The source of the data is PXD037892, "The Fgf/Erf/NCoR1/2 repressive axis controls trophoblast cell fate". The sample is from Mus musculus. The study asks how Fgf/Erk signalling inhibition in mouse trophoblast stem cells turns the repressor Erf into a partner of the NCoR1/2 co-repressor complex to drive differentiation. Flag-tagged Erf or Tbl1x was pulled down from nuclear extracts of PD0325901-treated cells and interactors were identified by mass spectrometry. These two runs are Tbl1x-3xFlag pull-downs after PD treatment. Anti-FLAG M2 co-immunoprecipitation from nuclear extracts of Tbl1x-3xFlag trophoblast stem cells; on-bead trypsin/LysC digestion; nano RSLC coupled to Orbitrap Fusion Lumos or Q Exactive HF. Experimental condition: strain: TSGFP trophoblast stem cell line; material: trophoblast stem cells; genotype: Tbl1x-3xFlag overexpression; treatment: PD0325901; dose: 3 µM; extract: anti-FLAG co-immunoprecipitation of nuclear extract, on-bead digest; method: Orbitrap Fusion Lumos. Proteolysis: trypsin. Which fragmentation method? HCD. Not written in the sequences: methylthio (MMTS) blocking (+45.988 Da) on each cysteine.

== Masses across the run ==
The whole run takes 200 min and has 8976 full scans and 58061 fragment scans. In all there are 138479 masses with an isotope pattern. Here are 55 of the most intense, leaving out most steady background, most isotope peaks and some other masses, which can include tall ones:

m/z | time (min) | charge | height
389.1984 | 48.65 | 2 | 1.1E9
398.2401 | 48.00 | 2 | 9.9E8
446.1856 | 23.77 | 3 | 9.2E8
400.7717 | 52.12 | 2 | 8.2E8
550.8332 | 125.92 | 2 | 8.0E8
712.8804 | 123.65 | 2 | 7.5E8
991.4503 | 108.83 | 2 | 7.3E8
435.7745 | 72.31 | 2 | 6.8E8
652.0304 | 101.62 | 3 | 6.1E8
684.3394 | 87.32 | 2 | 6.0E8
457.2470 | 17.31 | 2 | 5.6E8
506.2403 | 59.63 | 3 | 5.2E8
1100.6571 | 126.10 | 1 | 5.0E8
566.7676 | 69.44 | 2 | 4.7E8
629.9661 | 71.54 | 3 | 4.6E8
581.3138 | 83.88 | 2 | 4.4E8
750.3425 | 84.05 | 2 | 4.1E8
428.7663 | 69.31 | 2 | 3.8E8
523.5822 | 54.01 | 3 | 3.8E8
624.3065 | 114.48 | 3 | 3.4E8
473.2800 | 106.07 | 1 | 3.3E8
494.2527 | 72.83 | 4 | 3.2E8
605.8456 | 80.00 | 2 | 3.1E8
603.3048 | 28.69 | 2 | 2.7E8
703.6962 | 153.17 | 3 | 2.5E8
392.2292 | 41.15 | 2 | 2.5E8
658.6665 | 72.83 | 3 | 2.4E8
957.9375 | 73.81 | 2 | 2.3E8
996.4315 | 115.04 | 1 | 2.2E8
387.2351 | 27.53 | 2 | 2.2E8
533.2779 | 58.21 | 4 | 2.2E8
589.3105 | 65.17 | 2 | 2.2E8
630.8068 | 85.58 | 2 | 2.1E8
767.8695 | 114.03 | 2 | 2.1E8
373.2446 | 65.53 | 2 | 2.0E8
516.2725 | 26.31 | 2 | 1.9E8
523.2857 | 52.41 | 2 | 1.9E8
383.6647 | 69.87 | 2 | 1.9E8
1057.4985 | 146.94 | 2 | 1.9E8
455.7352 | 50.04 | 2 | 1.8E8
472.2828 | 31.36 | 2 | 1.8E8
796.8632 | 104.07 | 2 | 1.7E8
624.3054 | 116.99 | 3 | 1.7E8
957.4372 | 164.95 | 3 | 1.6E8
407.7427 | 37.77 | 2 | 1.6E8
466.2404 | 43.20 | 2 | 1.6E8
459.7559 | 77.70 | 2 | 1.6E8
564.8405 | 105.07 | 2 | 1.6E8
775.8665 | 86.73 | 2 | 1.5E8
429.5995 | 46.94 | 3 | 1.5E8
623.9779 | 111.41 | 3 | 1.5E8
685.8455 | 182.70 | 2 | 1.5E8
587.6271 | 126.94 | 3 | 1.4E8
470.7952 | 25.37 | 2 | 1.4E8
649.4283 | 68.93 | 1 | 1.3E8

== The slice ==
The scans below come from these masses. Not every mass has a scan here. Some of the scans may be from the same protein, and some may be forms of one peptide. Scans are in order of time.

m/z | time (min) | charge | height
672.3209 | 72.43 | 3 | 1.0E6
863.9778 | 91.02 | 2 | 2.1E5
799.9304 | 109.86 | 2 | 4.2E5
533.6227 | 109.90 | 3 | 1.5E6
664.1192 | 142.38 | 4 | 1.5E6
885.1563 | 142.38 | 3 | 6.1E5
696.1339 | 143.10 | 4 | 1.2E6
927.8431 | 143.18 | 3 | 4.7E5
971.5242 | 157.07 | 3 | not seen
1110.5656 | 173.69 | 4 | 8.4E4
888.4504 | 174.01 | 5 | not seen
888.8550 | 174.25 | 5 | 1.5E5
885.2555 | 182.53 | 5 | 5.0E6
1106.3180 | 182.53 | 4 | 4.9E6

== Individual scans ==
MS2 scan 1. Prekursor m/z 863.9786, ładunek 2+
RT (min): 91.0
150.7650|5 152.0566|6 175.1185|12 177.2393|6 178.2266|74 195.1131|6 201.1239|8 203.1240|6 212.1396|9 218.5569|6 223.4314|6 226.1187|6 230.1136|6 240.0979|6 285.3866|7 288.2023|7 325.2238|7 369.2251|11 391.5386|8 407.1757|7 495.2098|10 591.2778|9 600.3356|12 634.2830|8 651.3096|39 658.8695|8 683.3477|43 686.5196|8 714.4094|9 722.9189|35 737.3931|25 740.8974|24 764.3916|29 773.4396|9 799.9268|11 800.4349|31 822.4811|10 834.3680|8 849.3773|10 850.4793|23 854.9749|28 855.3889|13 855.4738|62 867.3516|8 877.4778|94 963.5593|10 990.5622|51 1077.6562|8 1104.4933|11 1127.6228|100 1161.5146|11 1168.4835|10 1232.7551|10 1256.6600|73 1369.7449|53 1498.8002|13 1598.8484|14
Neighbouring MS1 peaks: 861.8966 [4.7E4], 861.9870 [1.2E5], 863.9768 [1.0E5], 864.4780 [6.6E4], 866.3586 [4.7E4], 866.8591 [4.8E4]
Matched peaks:
212.1396,b2-H2O
230.1136,int. TQ
495.2098,y4
600.3356,b5
634.2830,y5-NH3
651.3096,y5
714.4094,b12-NH3²⁺
722.9189,b12²⁺
737.3931,b6
740.8974,y12-NH3²⁺
764.3916,y6
773.4396,b13²⁺
799.9268,y13²⁺
822.4811,a7
850.4793,b7
854.9749,parent-H2O²⁺
855.4738,parent-NH3²⁺
877.4778,y7
963.5593,b8
990.5622,y8
1127.6228,y9
1232.7551,b10
1256.6600,y10
1369.7449,y11
1598.8484,y13
ID: KTQLEHILLRPDTY
Confidence: very high, 99%

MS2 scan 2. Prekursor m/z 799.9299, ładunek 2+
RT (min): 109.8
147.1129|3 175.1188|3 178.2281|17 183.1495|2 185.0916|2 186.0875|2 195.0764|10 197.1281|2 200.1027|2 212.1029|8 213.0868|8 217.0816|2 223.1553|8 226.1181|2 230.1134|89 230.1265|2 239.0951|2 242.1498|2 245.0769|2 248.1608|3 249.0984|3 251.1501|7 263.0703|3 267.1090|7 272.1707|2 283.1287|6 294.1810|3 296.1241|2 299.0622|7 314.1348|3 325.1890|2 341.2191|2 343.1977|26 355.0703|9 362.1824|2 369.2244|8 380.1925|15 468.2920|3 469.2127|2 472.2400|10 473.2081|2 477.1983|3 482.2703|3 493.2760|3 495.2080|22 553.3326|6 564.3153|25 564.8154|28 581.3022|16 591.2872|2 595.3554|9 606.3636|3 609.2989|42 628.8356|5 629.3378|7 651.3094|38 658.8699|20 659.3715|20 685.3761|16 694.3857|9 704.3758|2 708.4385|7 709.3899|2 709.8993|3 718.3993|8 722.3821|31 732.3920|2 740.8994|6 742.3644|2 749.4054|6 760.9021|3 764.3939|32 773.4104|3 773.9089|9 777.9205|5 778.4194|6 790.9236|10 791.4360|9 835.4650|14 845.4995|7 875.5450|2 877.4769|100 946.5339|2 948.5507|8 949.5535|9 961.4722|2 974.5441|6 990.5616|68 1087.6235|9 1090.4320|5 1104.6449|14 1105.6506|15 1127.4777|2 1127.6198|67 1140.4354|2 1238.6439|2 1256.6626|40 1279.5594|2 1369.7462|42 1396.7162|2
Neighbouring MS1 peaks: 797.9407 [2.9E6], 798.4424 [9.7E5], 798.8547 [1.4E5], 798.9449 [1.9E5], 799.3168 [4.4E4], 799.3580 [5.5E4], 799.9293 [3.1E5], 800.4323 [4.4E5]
Against scan 1, this peptide measures about 128.10 Da lighter. Recurring here: scan 1's y4, y5, y6, y7, y8, y9, y10 and y11. Moved by the same mass: that scan's b5 to 472.2400 (b4 here), b6 to 609.2989 (b5 here), b7 to 722.3821 (b6 here), b8 to 835.4650 (b7 here), b10 to 1104.6449 (b9 here).
Matched peaks:
212.1029,b2-H2O
213.0868,b2-NH3
217.0816,int. DT
223.1553,int. HI-CO
230.1134,b2
242.1498,int. QL
249.0984,int. EH-H2O
251.1501,int. HI
267.1090,int. EH
283.1287,y2
296.1241,int. PDT-H2O
314.1348,int. PDT
325.1890,b3-H2O
343.1977,b3
362.1824,int. LEH-H2O
380.1925,int. LEH
472.2400,b4
477.1983,y4-H2O
482.2703,int. LRPD
493.2760,int. LEHI
495.2080,y4
564.3153,y9²⁺
564.8154,y9²⁺ M+1
581.3022,a5
591.2872,b5-H2O
609.2989,b5
628.8356,y10²⁺
629.3378,y10²⁺ M+1
651.3094,y5
658.8699,b11²⁺
659.3715,b11²⁺ M+1
685.3761,y11²⁺
694.3857,a6
704.3758,b6-H2O
709.3899,b12²⁺
722.3821,b6
740.8994,y12-NH3²⁺
749.4054,y12²⁺
764.3939,y6
790.9236,parent-H2O²⁺
835.4650,b7
877.4769,y7
948.5507,b8
949.5535,b8 M+1
990.5616,y8
1087.6235,b9-NH3
1104.6449,b9
1105.6506,b9 M+1
1127.6198,y9
1238.6439,y10-H2O
1256.6626,y10
1369.7462,y11
ID: TQLEHILLRPDTY
Confidence: very high, 99%

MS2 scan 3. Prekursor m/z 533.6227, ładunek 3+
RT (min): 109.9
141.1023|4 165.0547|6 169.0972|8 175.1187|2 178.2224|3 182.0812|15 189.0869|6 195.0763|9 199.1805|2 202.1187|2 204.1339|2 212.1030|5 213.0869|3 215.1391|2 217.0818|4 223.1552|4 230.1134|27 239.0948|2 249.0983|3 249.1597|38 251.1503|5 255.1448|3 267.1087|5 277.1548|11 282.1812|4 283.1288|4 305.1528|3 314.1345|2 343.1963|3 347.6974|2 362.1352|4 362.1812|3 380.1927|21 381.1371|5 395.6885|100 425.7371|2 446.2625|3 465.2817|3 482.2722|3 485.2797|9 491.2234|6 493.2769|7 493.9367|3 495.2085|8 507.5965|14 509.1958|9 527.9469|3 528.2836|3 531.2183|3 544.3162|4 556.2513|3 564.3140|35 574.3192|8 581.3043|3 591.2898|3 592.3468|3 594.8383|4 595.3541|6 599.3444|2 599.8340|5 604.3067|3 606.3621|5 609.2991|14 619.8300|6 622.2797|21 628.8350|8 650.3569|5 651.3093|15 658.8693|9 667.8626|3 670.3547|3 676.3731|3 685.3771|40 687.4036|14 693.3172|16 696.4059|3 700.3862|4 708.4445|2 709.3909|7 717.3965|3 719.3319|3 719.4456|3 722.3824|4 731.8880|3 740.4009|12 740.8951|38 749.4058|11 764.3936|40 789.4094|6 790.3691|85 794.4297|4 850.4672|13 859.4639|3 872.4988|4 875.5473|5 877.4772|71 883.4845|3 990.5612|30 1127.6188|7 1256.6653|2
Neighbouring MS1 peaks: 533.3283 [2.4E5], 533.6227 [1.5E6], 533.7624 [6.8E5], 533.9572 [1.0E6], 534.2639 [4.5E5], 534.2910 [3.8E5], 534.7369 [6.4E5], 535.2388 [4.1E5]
Same neutral mass as scan 2, at another charge and at about the same time. The peaks in common include that scan's y7, y8, y9, y9²⁺, y10, y10²⁺, y11²⁺ and y12²⁺.
Matched peaks:
182.0812,y1
189.0869,int. DT-CO
202.1187,a2
212.1030,b2-H2O
213.0869,b2-NH3
217.0818,int. DT
223.1552,int. HI-CO
230.1134,b2
249.0983,int. EH-H2O
251.1503,int. HI
267.1087,int. EH
283.1288,y2
305.1528,b5²⁺
314.1345,int. PDT
343.1963,b3
362.1812,int. LEH-H2O
380.1927,int. LEH
482.2722,int. LRPD
493.2769,int. LEHI
495.2085,y4
527.9469,parent-NH3³⁺
528.2836,parent-NH3³⁺ M+1
544.3162,b9-NH3²⁺
564.3140,y9²⁺
581.3043,a5
591.2898,b5-H2O
592.3468,b10-H2O²⁺
609.2991,b5
619.8300,y10-H2O²⁺
628.8350,y10²⁺
650.3569,b11-NH3²⁺
651.3093,y5
658.8693,b11²⁺
676.3731,y11-H2O²⁺
685.3771,y11²⁺
700.3862,b12-H2O²⁺
709.3909,b12²⁺
722.3824,b6
740.4009,y12-H2O²⁺
740.8951,y12-NH3²⁺
749.4058,y12²⁺
764.3936,y6
859.4639,y7-H2O
877.4772,y7
990.5612,y8
1127.6188,y9
1256.6653,y10
ID: TQLEHILLRPDTY
Confidence: very high, 99%

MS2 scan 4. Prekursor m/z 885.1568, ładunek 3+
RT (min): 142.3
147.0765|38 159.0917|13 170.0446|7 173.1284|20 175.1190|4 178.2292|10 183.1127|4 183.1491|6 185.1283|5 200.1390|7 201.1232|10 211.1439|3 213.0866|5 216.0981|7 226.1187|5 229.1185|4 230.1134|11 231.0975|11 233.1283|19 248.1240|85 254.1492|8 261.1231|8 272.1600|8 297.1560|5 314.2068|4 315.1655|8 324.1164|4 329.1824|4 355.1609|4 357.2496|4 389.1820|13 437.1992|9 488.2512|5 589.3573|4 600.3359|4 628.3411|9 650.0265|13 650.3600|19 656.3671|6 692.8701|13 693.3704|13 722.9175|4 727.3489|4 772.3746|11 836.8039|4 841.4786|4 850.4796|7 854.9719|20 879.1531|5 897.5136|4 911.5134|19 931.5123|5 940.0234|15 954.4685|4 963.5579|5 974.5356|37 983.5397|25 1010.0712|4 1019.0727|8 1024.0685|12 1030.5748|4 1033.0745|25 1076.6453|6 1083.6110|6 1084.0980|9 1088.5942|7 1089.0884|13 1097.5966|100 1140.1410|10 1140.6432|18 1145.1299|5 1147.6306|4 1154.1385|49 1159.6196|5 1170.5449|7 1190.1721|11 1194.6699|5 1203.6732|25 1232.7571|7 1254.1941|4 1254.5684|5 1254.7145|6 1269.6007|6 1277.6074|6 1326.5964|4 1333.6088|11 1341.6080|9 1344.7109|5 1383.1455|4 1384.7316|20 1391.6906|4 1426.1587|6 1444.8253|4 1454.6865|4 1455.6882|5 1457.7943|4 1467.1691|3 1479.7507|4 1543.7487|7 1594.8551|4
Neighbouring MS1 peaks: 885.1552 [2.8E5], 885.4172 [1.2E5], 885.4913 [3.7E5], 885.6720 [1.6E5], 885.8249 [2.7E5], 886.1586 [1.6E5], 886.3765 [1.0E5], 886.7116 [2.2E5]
Relative to scan 1, this peptide measures about 926.51 Da heavier. Shared peaks include that scan's b5, b7, b8, b10 and b12²⁺.
Matched peaks:
147.0765,y1
173.1284,int. VT-CO
183.1127,int. VT-H2O
201.1232,int. VT
213.0866,int. PD
229.1185,int. VE
230.1134,y2-H2O
231.0975,y2-NH3
248.1240,y2
314.2068,int. LVT
329.1824,y3-H2O
600.3359,b5
722.9175,b12²⁺
850.4796,b7
854.9719,b14²⁺
879.1531,parent-H2O³⁺
911.5134,b15²⁺
931.5123,b16-NH3²⁺
940.0234,b16²⁺
963.5579,b8
974.5356,b17-H2O²⁺
983.5397,b17²⁺
1024.0685,b18-H2O²⁺
1033.0745,b18²⁺
1076.6453,b9
1088.5942,b19-H2O²⁺
1089.0884,b19-NH3²⁺
1097.5966,b19²⁺
1145.1299,b20-H2O²⁺
1154.1385,b20²⁺
1194.6699,b21-H2O²⁺
1203.6732,b21²⁺
1232.7571,b10
1254.1941,b22²⁺
1444.8253,b12
ID: KTQLEHILLRPDTYIGSVELVTQ
Confidence: very high, 99%

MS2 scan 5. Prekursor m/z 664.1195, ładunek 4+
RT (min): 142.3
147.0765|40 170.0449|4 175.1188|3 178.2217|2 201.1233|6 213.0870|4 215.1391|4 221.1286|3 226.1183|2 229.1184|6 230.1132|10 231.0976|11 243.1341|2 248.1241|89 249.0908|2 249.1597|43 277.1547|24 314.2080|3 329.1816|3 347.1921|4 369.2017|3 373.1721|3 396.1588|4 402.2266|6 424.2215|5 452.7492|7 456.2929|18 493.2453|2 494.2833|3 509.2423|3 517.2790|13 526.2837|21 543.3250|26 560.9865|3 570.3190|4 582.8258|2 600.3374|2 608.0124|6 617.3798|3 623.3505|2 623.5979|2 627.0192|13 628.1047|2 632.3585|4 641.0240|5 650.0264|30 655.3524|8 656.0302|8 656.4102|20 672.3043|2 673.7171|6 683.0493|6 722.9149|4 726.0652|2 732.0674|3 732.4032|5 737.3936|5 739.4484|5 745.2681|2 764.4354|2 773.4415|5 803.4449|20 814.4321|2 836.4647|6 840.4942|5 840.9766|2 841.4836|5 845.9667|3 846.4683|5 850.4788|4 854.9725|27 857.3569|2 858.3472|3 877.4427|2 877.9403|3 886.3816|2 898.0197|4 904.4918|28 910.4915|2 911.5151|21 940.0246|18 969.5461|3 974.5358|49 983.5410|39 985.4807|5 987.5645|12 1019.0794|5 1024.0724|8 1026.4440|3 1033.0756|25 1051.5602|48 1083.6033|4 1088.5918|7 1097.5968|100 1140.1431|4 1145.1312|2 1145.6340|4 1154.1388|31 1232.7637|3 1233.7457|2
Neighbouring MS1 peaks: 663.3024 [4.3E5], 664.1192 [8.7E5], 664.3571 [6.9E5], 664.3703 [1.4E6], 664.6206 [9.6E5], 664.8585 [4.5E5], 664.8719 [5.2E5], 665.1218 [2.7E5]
The same neutral mass as scan 4, in a different charge state and at about the same time. Recurring here: scan 4's b15²⁺, b16²⁺, b17²⁺, b18²⁺, b19²⁺, b20²⁺, y1 and y2.
Matched peaks:
147.0765,y1
201.1233,int. VT
213.0870,int. PD
215.1391,int. LE-CO
229.1184,int. VE
230.1132,y2-H2O
231.0976,y2-NH3
243.1341,int. LE
248.1241,y2
249.1597,int. YI-CO
277.1547,int. YI
314.2080,int. LVT
329.1816,y3-H2O
347.1921,y3
369.2017,b6²⁺
373.1721,int. GSVE
570.3190,b14³⁺
600.3374,b5
608.0124,b15³⁺
627.0192,b16³⁺
656.0302,b17³⁺
722.9149,b12²⁺
732.0674,b19³⁺
732.4032,b19³⁺ M+1
737.3936,b6
764.4354,b13-H2O²⁺
773.4415,b13²⁺
814.4321,y8-H2O
836.4647,b22³⁺
850.4788,b7
854.9725,b14²⁺
911.5151,b15²⁺
940.0246,b16²⁺
974.5358,b17-H2O²⁺
983.5410,b17²⁺
1024.0724,b18-H2O²⁺
1033.0756,b18²⁺
1088.5918,b19-H2O²⁺
1097.5968,b19²⁺
1145.1312,b20-H2O²⁺
1145.6340,b20-NH3²⁺
1154.1388,b20²⁺
ID: KTQLEHILLRPDTYIGSVELVTQ
Confidence: very high, 99%

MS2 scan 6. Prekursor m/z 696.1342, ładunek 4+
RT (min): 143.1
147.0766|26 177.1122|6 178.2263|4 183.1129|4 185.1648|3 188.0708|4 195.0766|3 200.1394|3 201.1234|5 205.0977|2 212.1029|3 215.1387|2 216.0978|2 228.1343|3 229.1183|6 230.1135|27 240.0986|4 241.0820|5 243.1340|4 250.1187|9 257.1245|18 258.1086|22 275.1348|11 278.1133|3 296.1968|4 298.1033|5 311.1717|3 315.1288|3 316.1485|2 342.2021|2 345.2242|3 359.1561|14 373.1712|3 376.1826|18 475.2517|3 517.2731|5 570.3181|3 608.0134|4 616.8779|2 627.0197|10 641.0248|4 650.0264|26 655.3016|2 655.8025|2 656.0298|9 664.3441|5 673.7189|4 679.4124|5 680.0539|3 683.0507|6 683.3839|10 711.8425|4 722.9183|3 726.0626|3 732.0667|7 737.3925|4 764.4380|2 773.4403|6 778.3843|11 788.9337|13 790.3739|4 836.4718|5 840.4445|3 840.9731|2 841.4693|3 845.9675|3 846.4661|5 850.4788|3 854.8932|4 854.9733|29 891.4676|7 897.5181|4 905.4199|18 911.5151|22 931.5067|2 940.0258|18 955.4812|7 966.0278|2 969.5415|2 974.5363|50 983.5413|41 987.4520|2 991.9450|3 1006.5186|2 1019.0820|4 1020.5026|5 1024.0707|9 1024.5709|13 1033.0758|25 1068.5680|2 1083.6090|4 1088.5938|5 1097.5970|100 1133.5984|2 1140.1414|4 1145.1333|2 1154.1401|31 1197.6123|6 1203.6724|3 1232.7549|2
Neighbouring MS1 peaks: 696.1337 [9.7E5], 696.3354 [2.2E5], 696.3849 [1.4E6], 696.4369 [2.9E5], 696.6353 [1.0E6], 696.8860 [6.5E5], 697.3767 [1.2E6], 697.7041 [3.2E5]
Compared with scan 5, this peptide measures about 128.06 Da heavier. Shared peaks include scan 5's b17²⁺, b17³⁺, b18²⁺, b19²⁺, b19³⁺, b20²⁺, b22³⁺ and y1. Moved by the same mass: scan 5's y2 to 376.1826 (y3 here), y3 to 475.2517 (y4 here).
Matched peaks:
147.0766,y1
183.1129,int. VT-H2O
201.1234,int. VT
212.1029,int. TQ-H2O
215.1387,int. LE-CO
229.1183,int. VE
230.1135,int. TQ
243.1340,int. LE
257.1245,y2-H2O
258.1086,y2-NH3
275.1348,y2
316.1485,int. SVE
342.2021,int. VEL
359.1561,y3-NH3
373.1712,int. GSVE
376.1826,y3
475.2517,y4
570.3181,b14³⁺
608.0134,b15³⁺
616.8779,b10²⁺
627.0197,b16³⁺
656.0298,b17³⁺
722.9183,b12²⁺
732.0667,b19³⁺
737.3925,b6
764.4380,b13-H2O²⁺
773.4403,b13²⁺
836.4718,b22³⁺
845.9675,b14-H2O²⁺
846.4661,b14-NH3²⁺
850.4788,b7
854.9733,b14²⁺
911.5151,b15²⁺
931.5067,b16-NH3²⁺
940.0258,b16²⁺
974.5363,b17-H2O²⁺
983.5413,b17²⁺
1024.0707,b18-H2O²⁺
1024.5709,b18-NH3²⁺
1033.0758,b18²⁺
1088.5938,b19-H2O²⁺
1097.5970,b19²⁺
1145.1333,b20-H2O²⁺
1154.1401,b20²⁺
1203.6724,b21²⁺
1232.7549,b10
ID: KTQLEHILLRPDTYIGSVELVTQQ
Confidence: very high, 99%

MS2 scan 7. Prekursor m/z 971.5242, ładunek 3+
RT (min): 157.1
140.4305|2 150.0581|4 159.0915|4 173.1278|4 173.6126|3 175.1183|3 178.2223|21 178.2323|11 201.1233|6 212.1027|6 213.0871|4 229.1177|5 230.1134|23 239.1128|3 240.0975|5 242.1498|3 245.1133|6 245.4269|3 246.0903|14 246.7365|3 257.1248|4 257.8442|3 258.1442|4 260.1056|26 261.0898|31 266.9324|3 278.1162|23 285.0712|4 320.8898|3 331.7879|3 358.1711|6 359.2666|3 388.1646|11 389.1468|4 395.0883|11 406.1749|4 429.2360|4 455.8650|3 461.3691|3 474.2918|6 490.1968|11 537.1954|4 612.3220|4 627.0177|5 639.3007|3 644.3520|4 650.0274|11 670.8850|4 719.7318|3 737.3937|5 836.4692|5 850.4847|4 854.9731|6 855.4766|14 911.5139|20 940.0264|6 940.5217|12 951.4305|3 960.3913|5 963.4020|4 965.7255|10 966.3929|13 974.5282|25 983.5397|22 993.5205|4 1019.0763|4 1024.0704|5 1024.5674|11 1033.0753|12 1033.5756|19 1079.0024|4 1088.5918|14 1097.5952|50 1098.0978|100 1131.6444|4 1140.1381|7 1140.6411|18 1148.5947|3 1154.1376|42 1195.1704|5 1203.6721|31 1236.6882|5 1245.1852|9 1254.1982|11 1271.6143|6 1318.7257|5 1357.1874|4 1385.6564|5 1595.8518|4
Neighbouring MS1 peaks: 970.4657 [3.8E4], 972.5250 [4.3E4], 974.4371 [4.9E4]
Relative to scan 6, the neutral mass is about 131.04 Da heavier. Recurring here: that scan's b14²⁺, b15²⁺, b16²⁺, b17²⁺, b18²⁺, b19²⁺, b20²⁺ and b21²⁺. Shifted by that mass: that scan's y1 to 278.1162 (y2 here), y2 to 406.1749 (y3 here).
Matched peaks:
150.0581,y1
173.1278,int. VT-CO
201.1233,int. VT
212.1027,int. TQ-H2O
213.0871,int. PD
229.1177,int. VE
230.1134,int. TQ
242.1498,int. QL
257.1248,int. QQ
258.1442,int. IGS
260.1056,y2-H2O
261.0898,y2-NH3
278.1162,y2
358.1711,int. TQQ
388.1646,y3-H2O
389.1468,y3-NH3
406.1749,y3
429.2360,int. SVEL
490.1968,y4-NH3
737.3937,b6
850.4847,b7
854.9731,b14²⁺
911.5139,b15²⁺
940.0264,b16²⁺
940.5217,b16²⁺ M+1
974.5282,b17-H2O²⁺
983.5397,b17²⁺
1024.0704,b18-H2O²⁺
1024.5674,b18-NH3²⁺
1033.0753,b18²⁺
1033.5756,b18²⁺ M+1
1088.5918,y19²⁺
1097.5952,b19²⁺
1098.0978,b19²⁺ M+1
1148.5947,y20-NH3²⁺
1154.1376,b20²⁺
1203.6721,b21²⁺
1245.1852,b22-H2O²⁺
1254.1982,b22²⁺
ID: KTQLEHILLRPDTYIGSVELVTQQM
Confidence: very high, 99%

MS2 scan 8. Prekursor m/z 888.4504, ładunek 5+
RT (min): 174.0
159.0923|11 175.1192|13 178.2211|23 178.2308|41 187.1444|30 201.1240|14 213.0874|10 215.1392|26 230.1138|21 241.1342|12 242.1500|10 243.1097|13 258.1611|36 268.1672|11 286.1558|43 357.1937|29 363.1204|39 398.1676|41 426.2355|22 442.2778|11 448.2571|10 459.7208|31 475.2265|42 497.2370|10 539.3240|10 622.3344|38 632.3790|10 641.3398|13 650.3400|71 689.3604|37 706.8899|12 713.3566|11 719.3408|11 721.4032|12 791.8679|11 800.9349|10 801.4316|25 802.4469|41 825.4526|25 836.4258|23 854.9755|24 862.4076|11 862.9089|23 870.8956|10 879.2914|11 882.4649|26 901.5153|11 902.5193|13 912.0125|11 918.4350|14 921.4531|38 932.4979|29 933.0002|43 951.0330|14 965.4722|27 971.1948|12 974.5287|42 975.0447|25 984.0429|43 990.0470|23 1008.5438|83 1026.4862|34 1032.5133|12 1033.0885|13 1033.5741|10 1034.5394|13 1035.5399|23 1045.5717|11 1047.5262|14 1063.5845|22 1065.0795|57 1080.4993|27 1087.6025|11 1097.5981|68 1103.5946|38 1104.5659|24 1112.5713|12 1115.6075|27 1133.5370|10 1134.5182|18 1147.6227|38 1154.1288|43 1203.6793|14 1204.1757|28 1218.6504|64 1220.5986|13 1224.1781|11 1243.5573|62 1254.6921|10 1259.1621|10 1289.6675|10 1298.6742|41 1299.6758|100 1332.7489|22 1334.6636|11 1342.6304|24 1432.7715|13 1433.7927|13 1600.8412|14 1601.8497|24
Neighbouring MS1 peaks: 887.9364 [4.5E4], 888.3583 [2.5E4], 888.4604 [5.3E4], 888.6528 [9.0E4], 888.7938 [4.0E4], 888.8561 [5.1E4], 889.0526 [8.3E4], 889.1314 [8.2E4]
Against scan 7, the neutral mass is about 1525.66 Da heavier. The peaks in common include that scan's b14²⁺, b18²⁺, b19²⁺, b20²⁺ and b21²⁺.
Matched peaks:
159.0923,imm(W)
175.1192,y1
622.3344,y5
721.4032,y6
836.4258,y7
854.9755,b14²⁺
902.5193,b15-H2O²⁺
965.4722,y8
974.5287,b17-H2O²⁺
975.0447,b17-NH3²⁺
1033.0885,b18²⁺
1080.4993,y9
1097.5981,b19²⁺
1154.1288,b20²⁺
1203.6793,b21²⁺
1204.1757,b21²⁺ M+1
1243.5573,y10
1342.6304,y11
ID: KTQLEHILLRPDTYIGSVELVTQQM[+15.9949]WVYDEDVGINYR
Confidence: high, 90%

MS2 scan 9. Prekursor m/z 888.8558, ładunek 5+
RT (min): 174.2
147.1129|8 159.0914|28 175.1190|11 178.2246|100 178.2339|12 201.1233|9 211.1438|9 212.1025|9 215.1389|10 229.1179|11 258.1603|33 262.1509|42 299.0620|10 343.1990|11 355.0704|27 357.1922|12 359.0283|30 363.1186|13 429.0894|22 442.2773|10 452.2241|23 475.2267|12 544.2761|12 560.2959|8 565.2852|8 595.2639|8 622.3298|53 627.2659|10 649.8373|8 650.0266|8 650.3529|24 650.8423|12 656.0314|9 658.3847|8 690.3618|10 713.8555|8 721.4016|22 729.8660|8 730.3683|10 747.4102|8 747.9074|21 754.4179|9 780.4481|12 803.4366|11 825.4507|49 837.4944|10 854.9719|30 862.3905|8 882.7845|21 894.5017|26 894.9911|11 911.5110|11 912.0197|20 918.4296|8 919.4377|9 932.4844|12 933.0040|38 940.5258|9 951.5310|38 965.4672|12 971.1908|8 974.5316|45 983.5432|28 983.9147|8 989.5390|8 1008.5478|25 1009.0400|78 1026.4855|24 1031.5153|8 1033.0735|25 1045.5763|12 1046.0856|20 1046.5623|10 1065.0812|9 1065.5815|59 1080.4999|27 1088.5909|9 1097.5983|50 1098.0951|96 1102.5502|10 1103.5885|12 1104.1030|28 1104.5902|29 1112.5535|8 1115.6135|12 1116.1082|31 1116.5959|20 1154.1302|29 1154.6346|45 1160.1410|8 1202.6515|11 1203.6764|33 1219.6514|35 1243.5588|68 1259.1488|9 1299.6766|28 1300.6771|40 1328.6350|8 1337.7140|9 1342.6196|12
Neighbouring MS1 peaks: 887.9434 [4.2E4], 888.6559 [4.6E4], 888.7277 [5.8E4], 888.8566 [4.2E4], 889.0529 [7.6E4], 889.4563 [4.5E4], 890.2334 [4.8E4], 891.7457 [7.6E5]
Matched peaks:
159.0914,imm(W)
175.1190,y1
343.1990,int. TQL
452.2241,y3
622.3298,y5
656.0314,b17³⁺
721.4016,y6
854.9719,b14²⁺
911.5110,b15²⁺
912.0197,b15²⁺ M+1
965.4672,y8
974.5316,b17-H2O²⁺
983.5432,b17²⁺
1033.0735,b18²⁺
1080.4999,y9
1088.5909,b19-H2O²⁺
1097.5983,b19²⁺
1098.0951,b19²⁺ M+1
1154.1302,b20²⁺
1154.6346,b20²⁺ M+1
1203.6764,b21²⁺
1243.5588,y10
1342.6196,y11
ID: KTQLEHILLRPDTYIGSVELVTQQM[+15.9949]WVYDEDVGINYR with an M+2 precursor
Confidence: high, 85%

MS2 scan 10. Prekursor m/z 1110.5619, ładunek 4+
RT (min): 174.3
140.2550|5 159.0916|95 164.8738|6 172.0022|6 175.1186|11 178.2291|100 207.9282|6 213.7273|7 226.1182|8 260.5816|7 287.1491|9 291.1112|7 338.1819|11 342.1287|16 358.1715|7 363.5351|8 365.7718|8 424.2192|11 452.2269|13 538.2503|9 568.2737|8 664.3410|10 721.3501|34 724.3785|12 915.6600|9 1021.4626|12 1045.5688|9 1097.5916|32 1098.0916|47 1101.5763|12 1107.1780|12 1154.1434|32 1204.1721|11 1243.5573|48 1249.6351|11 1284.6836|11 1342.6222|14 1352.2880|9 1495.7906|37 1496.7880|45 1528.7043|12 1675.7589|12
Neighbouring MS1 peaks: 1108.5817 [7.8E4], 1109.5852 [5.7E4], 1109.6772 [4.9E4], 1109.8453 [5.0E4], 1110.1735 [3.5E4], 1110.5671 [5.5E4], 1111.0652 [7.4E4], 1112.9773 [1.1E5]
Matched peaks:
159.0916,imm(W)
175.1186,y1
338.1819,y2
358.1715,int. TQQ
452.2269,y3
721.3501,b6-NH3
1098.0916,b19²⁺
1204.1721,b21²⁺
1243.5573,y10
1342.6222,y11
1528.7043,y12
1675.7589,y13
ID: KTQ[+0.9840]LEHILLRPDTYIGSVELVTQQM[+15.9949]WVYDEDVGINYR
Confidence: low, 40%
Also possible: KTQLEHILLRPDTYIGSVELVTQ[+0.9840]QM[+15.9949]WVYDEDVGINYR (very low, 20%); KTQLEHILLRPDTYIGSVELVTQQ[+0.9840]M[+15.9949]WVYDEDVGINYR (very low, 15%); KTQLEHILLRPDTYIGSVELVTQQM[+15.9949]WVYDEDVGINYR with an M+1 precursor (very low, 10%)

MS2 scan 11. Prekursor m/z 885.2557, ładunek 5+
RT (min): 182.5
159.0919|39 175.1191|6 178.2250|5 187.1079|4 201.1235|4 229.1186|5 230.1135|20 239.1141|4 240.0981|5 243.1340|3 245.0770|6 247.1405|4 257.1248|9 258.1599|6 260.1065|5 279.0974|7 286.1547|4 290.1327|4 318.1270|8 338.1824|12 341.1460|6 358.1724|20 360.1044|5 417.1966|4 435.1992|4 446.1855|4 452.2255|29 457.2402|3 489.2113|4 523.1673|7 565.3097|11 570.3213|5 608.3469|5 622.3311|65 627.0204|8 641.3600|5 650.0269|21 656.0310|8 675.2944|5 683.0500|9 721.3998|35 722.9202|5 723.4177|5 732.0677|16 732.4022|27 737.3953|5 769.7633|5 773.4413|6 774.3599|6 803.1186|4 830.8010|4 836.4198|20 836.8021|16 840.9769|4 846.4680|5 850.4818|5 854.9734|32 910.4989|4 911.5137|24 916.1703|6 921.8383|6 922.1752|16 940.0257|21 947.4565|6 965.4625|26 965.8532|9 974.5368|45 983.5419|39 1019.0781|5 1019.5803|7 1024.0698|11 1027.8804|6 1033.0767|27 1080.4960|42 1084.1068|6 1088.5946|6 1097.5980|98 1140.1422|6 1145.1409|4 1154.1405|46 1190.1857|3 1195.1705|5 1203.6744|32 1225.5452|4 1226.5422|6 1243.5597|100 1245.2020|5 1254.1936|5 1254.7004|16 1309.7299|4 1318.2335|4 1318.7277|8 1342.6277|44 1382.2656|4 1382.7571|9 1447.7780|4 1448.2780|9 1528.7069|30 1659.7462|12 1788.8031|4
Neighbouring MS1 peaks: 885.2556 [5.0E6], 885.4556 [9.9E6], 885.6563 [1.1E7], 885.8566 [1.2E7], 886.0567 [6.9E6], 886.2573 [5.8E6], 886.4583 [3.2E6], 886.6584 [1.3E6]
Against scan 8, the neutral mass is about 15.97 Da lighter. Recurring here: that scan's y1, y5, y6, y7, y8, y9, y10 and y11.
Matched peaks:
159.0919,imm(W)
175.1191,y1
187.1079,int. SV
201.1235,int. VT
229.1186,int. VE
230.1135,int. TQ
243.1340,int. LE
245.0770,int. DE
257.1248,int. QQ
258.1599,int. WV-CO
260.1065,int. QM
279.0974,int. YD
286.1547,int. WV
290.1327,int. MW-CO
318.1270,int. MW
338.1824,y2
358.1724,int. TQQ
360.1044,int. DED
417.1966,int. MWV
435.1992,y3-NH3
446.1855,int. QMW
452.2255,y3
457.2402,int. VTQQ
489.2113,int. TQQM
523.1673,int. YDED
565.3097,y4
570.3213,b14³⁺
622.3311,y5
627.0204,b16³⁺
656.0310,b17³⁺
721.3998,y6
722.9202,b12²⁺
723.4177,b12²⁺ M+1
732.0677,b19³⁺
732.4022,b19³⁺ M+1
737.3953,b6
769.7633,b20³⁺
773.4413,b13²⁺
836.4198,y7
846.4680,b14-NH3²⁺
850.4818,b7
854.9734,b14²⁺
911.5137,b15²⁺
921.8383,b24³⁺
922.1752,b24³⁺ M+1
940.0257,b16²⁺
947.4565,y8-H2O
965.4625,y8
974.5368,b17-H2O²⁺
983.5419,b17²⁺
1024.0698,b18-H2O²⁺
1033.0767,b18²⁺
1080.4960,y9
1088.5946,b19-H2O²⁺
1097.5980,b19²⁺
1145.1409,b20-H2O²⁺
1154.1405,b20²⁺
1195.1705,b21-NH3²⁺
1203.6744,b21²⁺
1225.5452,y10-H2O
1226.5422,y10-NH3
1243.5597,y10
1245.2020,b22-H2O²⁺
1254.1936,b22²⁺
1318.2335,b23²⁺
1318.7277,b23²⁺ M+1
1342.6277,y11
1382.2656,b24²⁺
1382.7571,b24²⁺ M+1
1447.7780,b25²⁺
1448.2780,b25²⁺ M+1
1528.7069,y12
1659.7462,y13
ID: KTQLEHILLRPDTYIGSVELVTQQMWVYDEDVGINYR
Confidence: very high, 99%

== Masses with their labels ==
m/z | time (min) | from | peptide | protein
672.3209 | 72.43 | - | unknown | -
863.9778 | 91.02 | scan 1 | KTQLEHILLRPDTY | Top2a (or a close relative)
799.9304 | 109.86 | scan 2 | TQLEHILLRPDTY | Top2a (or a close relative)
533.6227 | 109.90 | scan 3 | TQLEHILLRPDTY | Top2a (or a close relative)
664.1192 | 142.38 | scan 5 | KTQLEHILLRPDTYIGSVELVTQ | Top2a
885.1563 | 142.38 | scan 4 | KTQLEHILLRPDTYIGSVELVTQ | Top2a
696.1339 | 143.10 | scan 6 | KTQLEHILLRPDTYIGSVELVTQQ | Top2a
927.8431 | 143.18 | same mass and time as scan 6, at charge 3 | KTQLEHILLRPDTYIGSVELVTQQ | Top2a
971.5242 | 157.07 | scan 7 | KTQLEHILLRPDTYIGSVELVTQQM | Top2a
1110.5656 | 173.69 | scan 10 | KTQ[+0.9840]LEHILLRPDTYIGSVELVTQQM[+15.9949]WVYDEDVGINYR (uncertain) | Top2a
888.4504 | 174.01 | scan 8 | KTQLEHILLRPDTYIGSVELVTQQM[+15.9949]WVYDEDVGINYR | Top2a
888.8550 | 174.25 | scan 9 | KTQLEHILLRPDTYIGSVELVTQQM[+15.9949]WVYDEDVGINYR with an M+2 precursor | Top2a
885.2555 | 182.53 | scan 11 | KTQLEHILLRPDTYIGSVELVTQQMWVYDEDVGINYR | Top2a
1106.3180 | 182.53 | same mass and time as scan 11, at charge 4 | KTQLEHILLRPDTYIGSVELVTQQMWVYDEDVGINYR | Top2a

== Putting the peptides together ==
- Scans 1, 2, 3, 4, 5, 6, 7, 8, 9, 10 and 11: 6 peptides of DNA topoisomerase 2-alpha (Top2a, Q01320). These scans cover residues 36-72 of its 1528 residues. 2 of the peptides could also come from a close relative.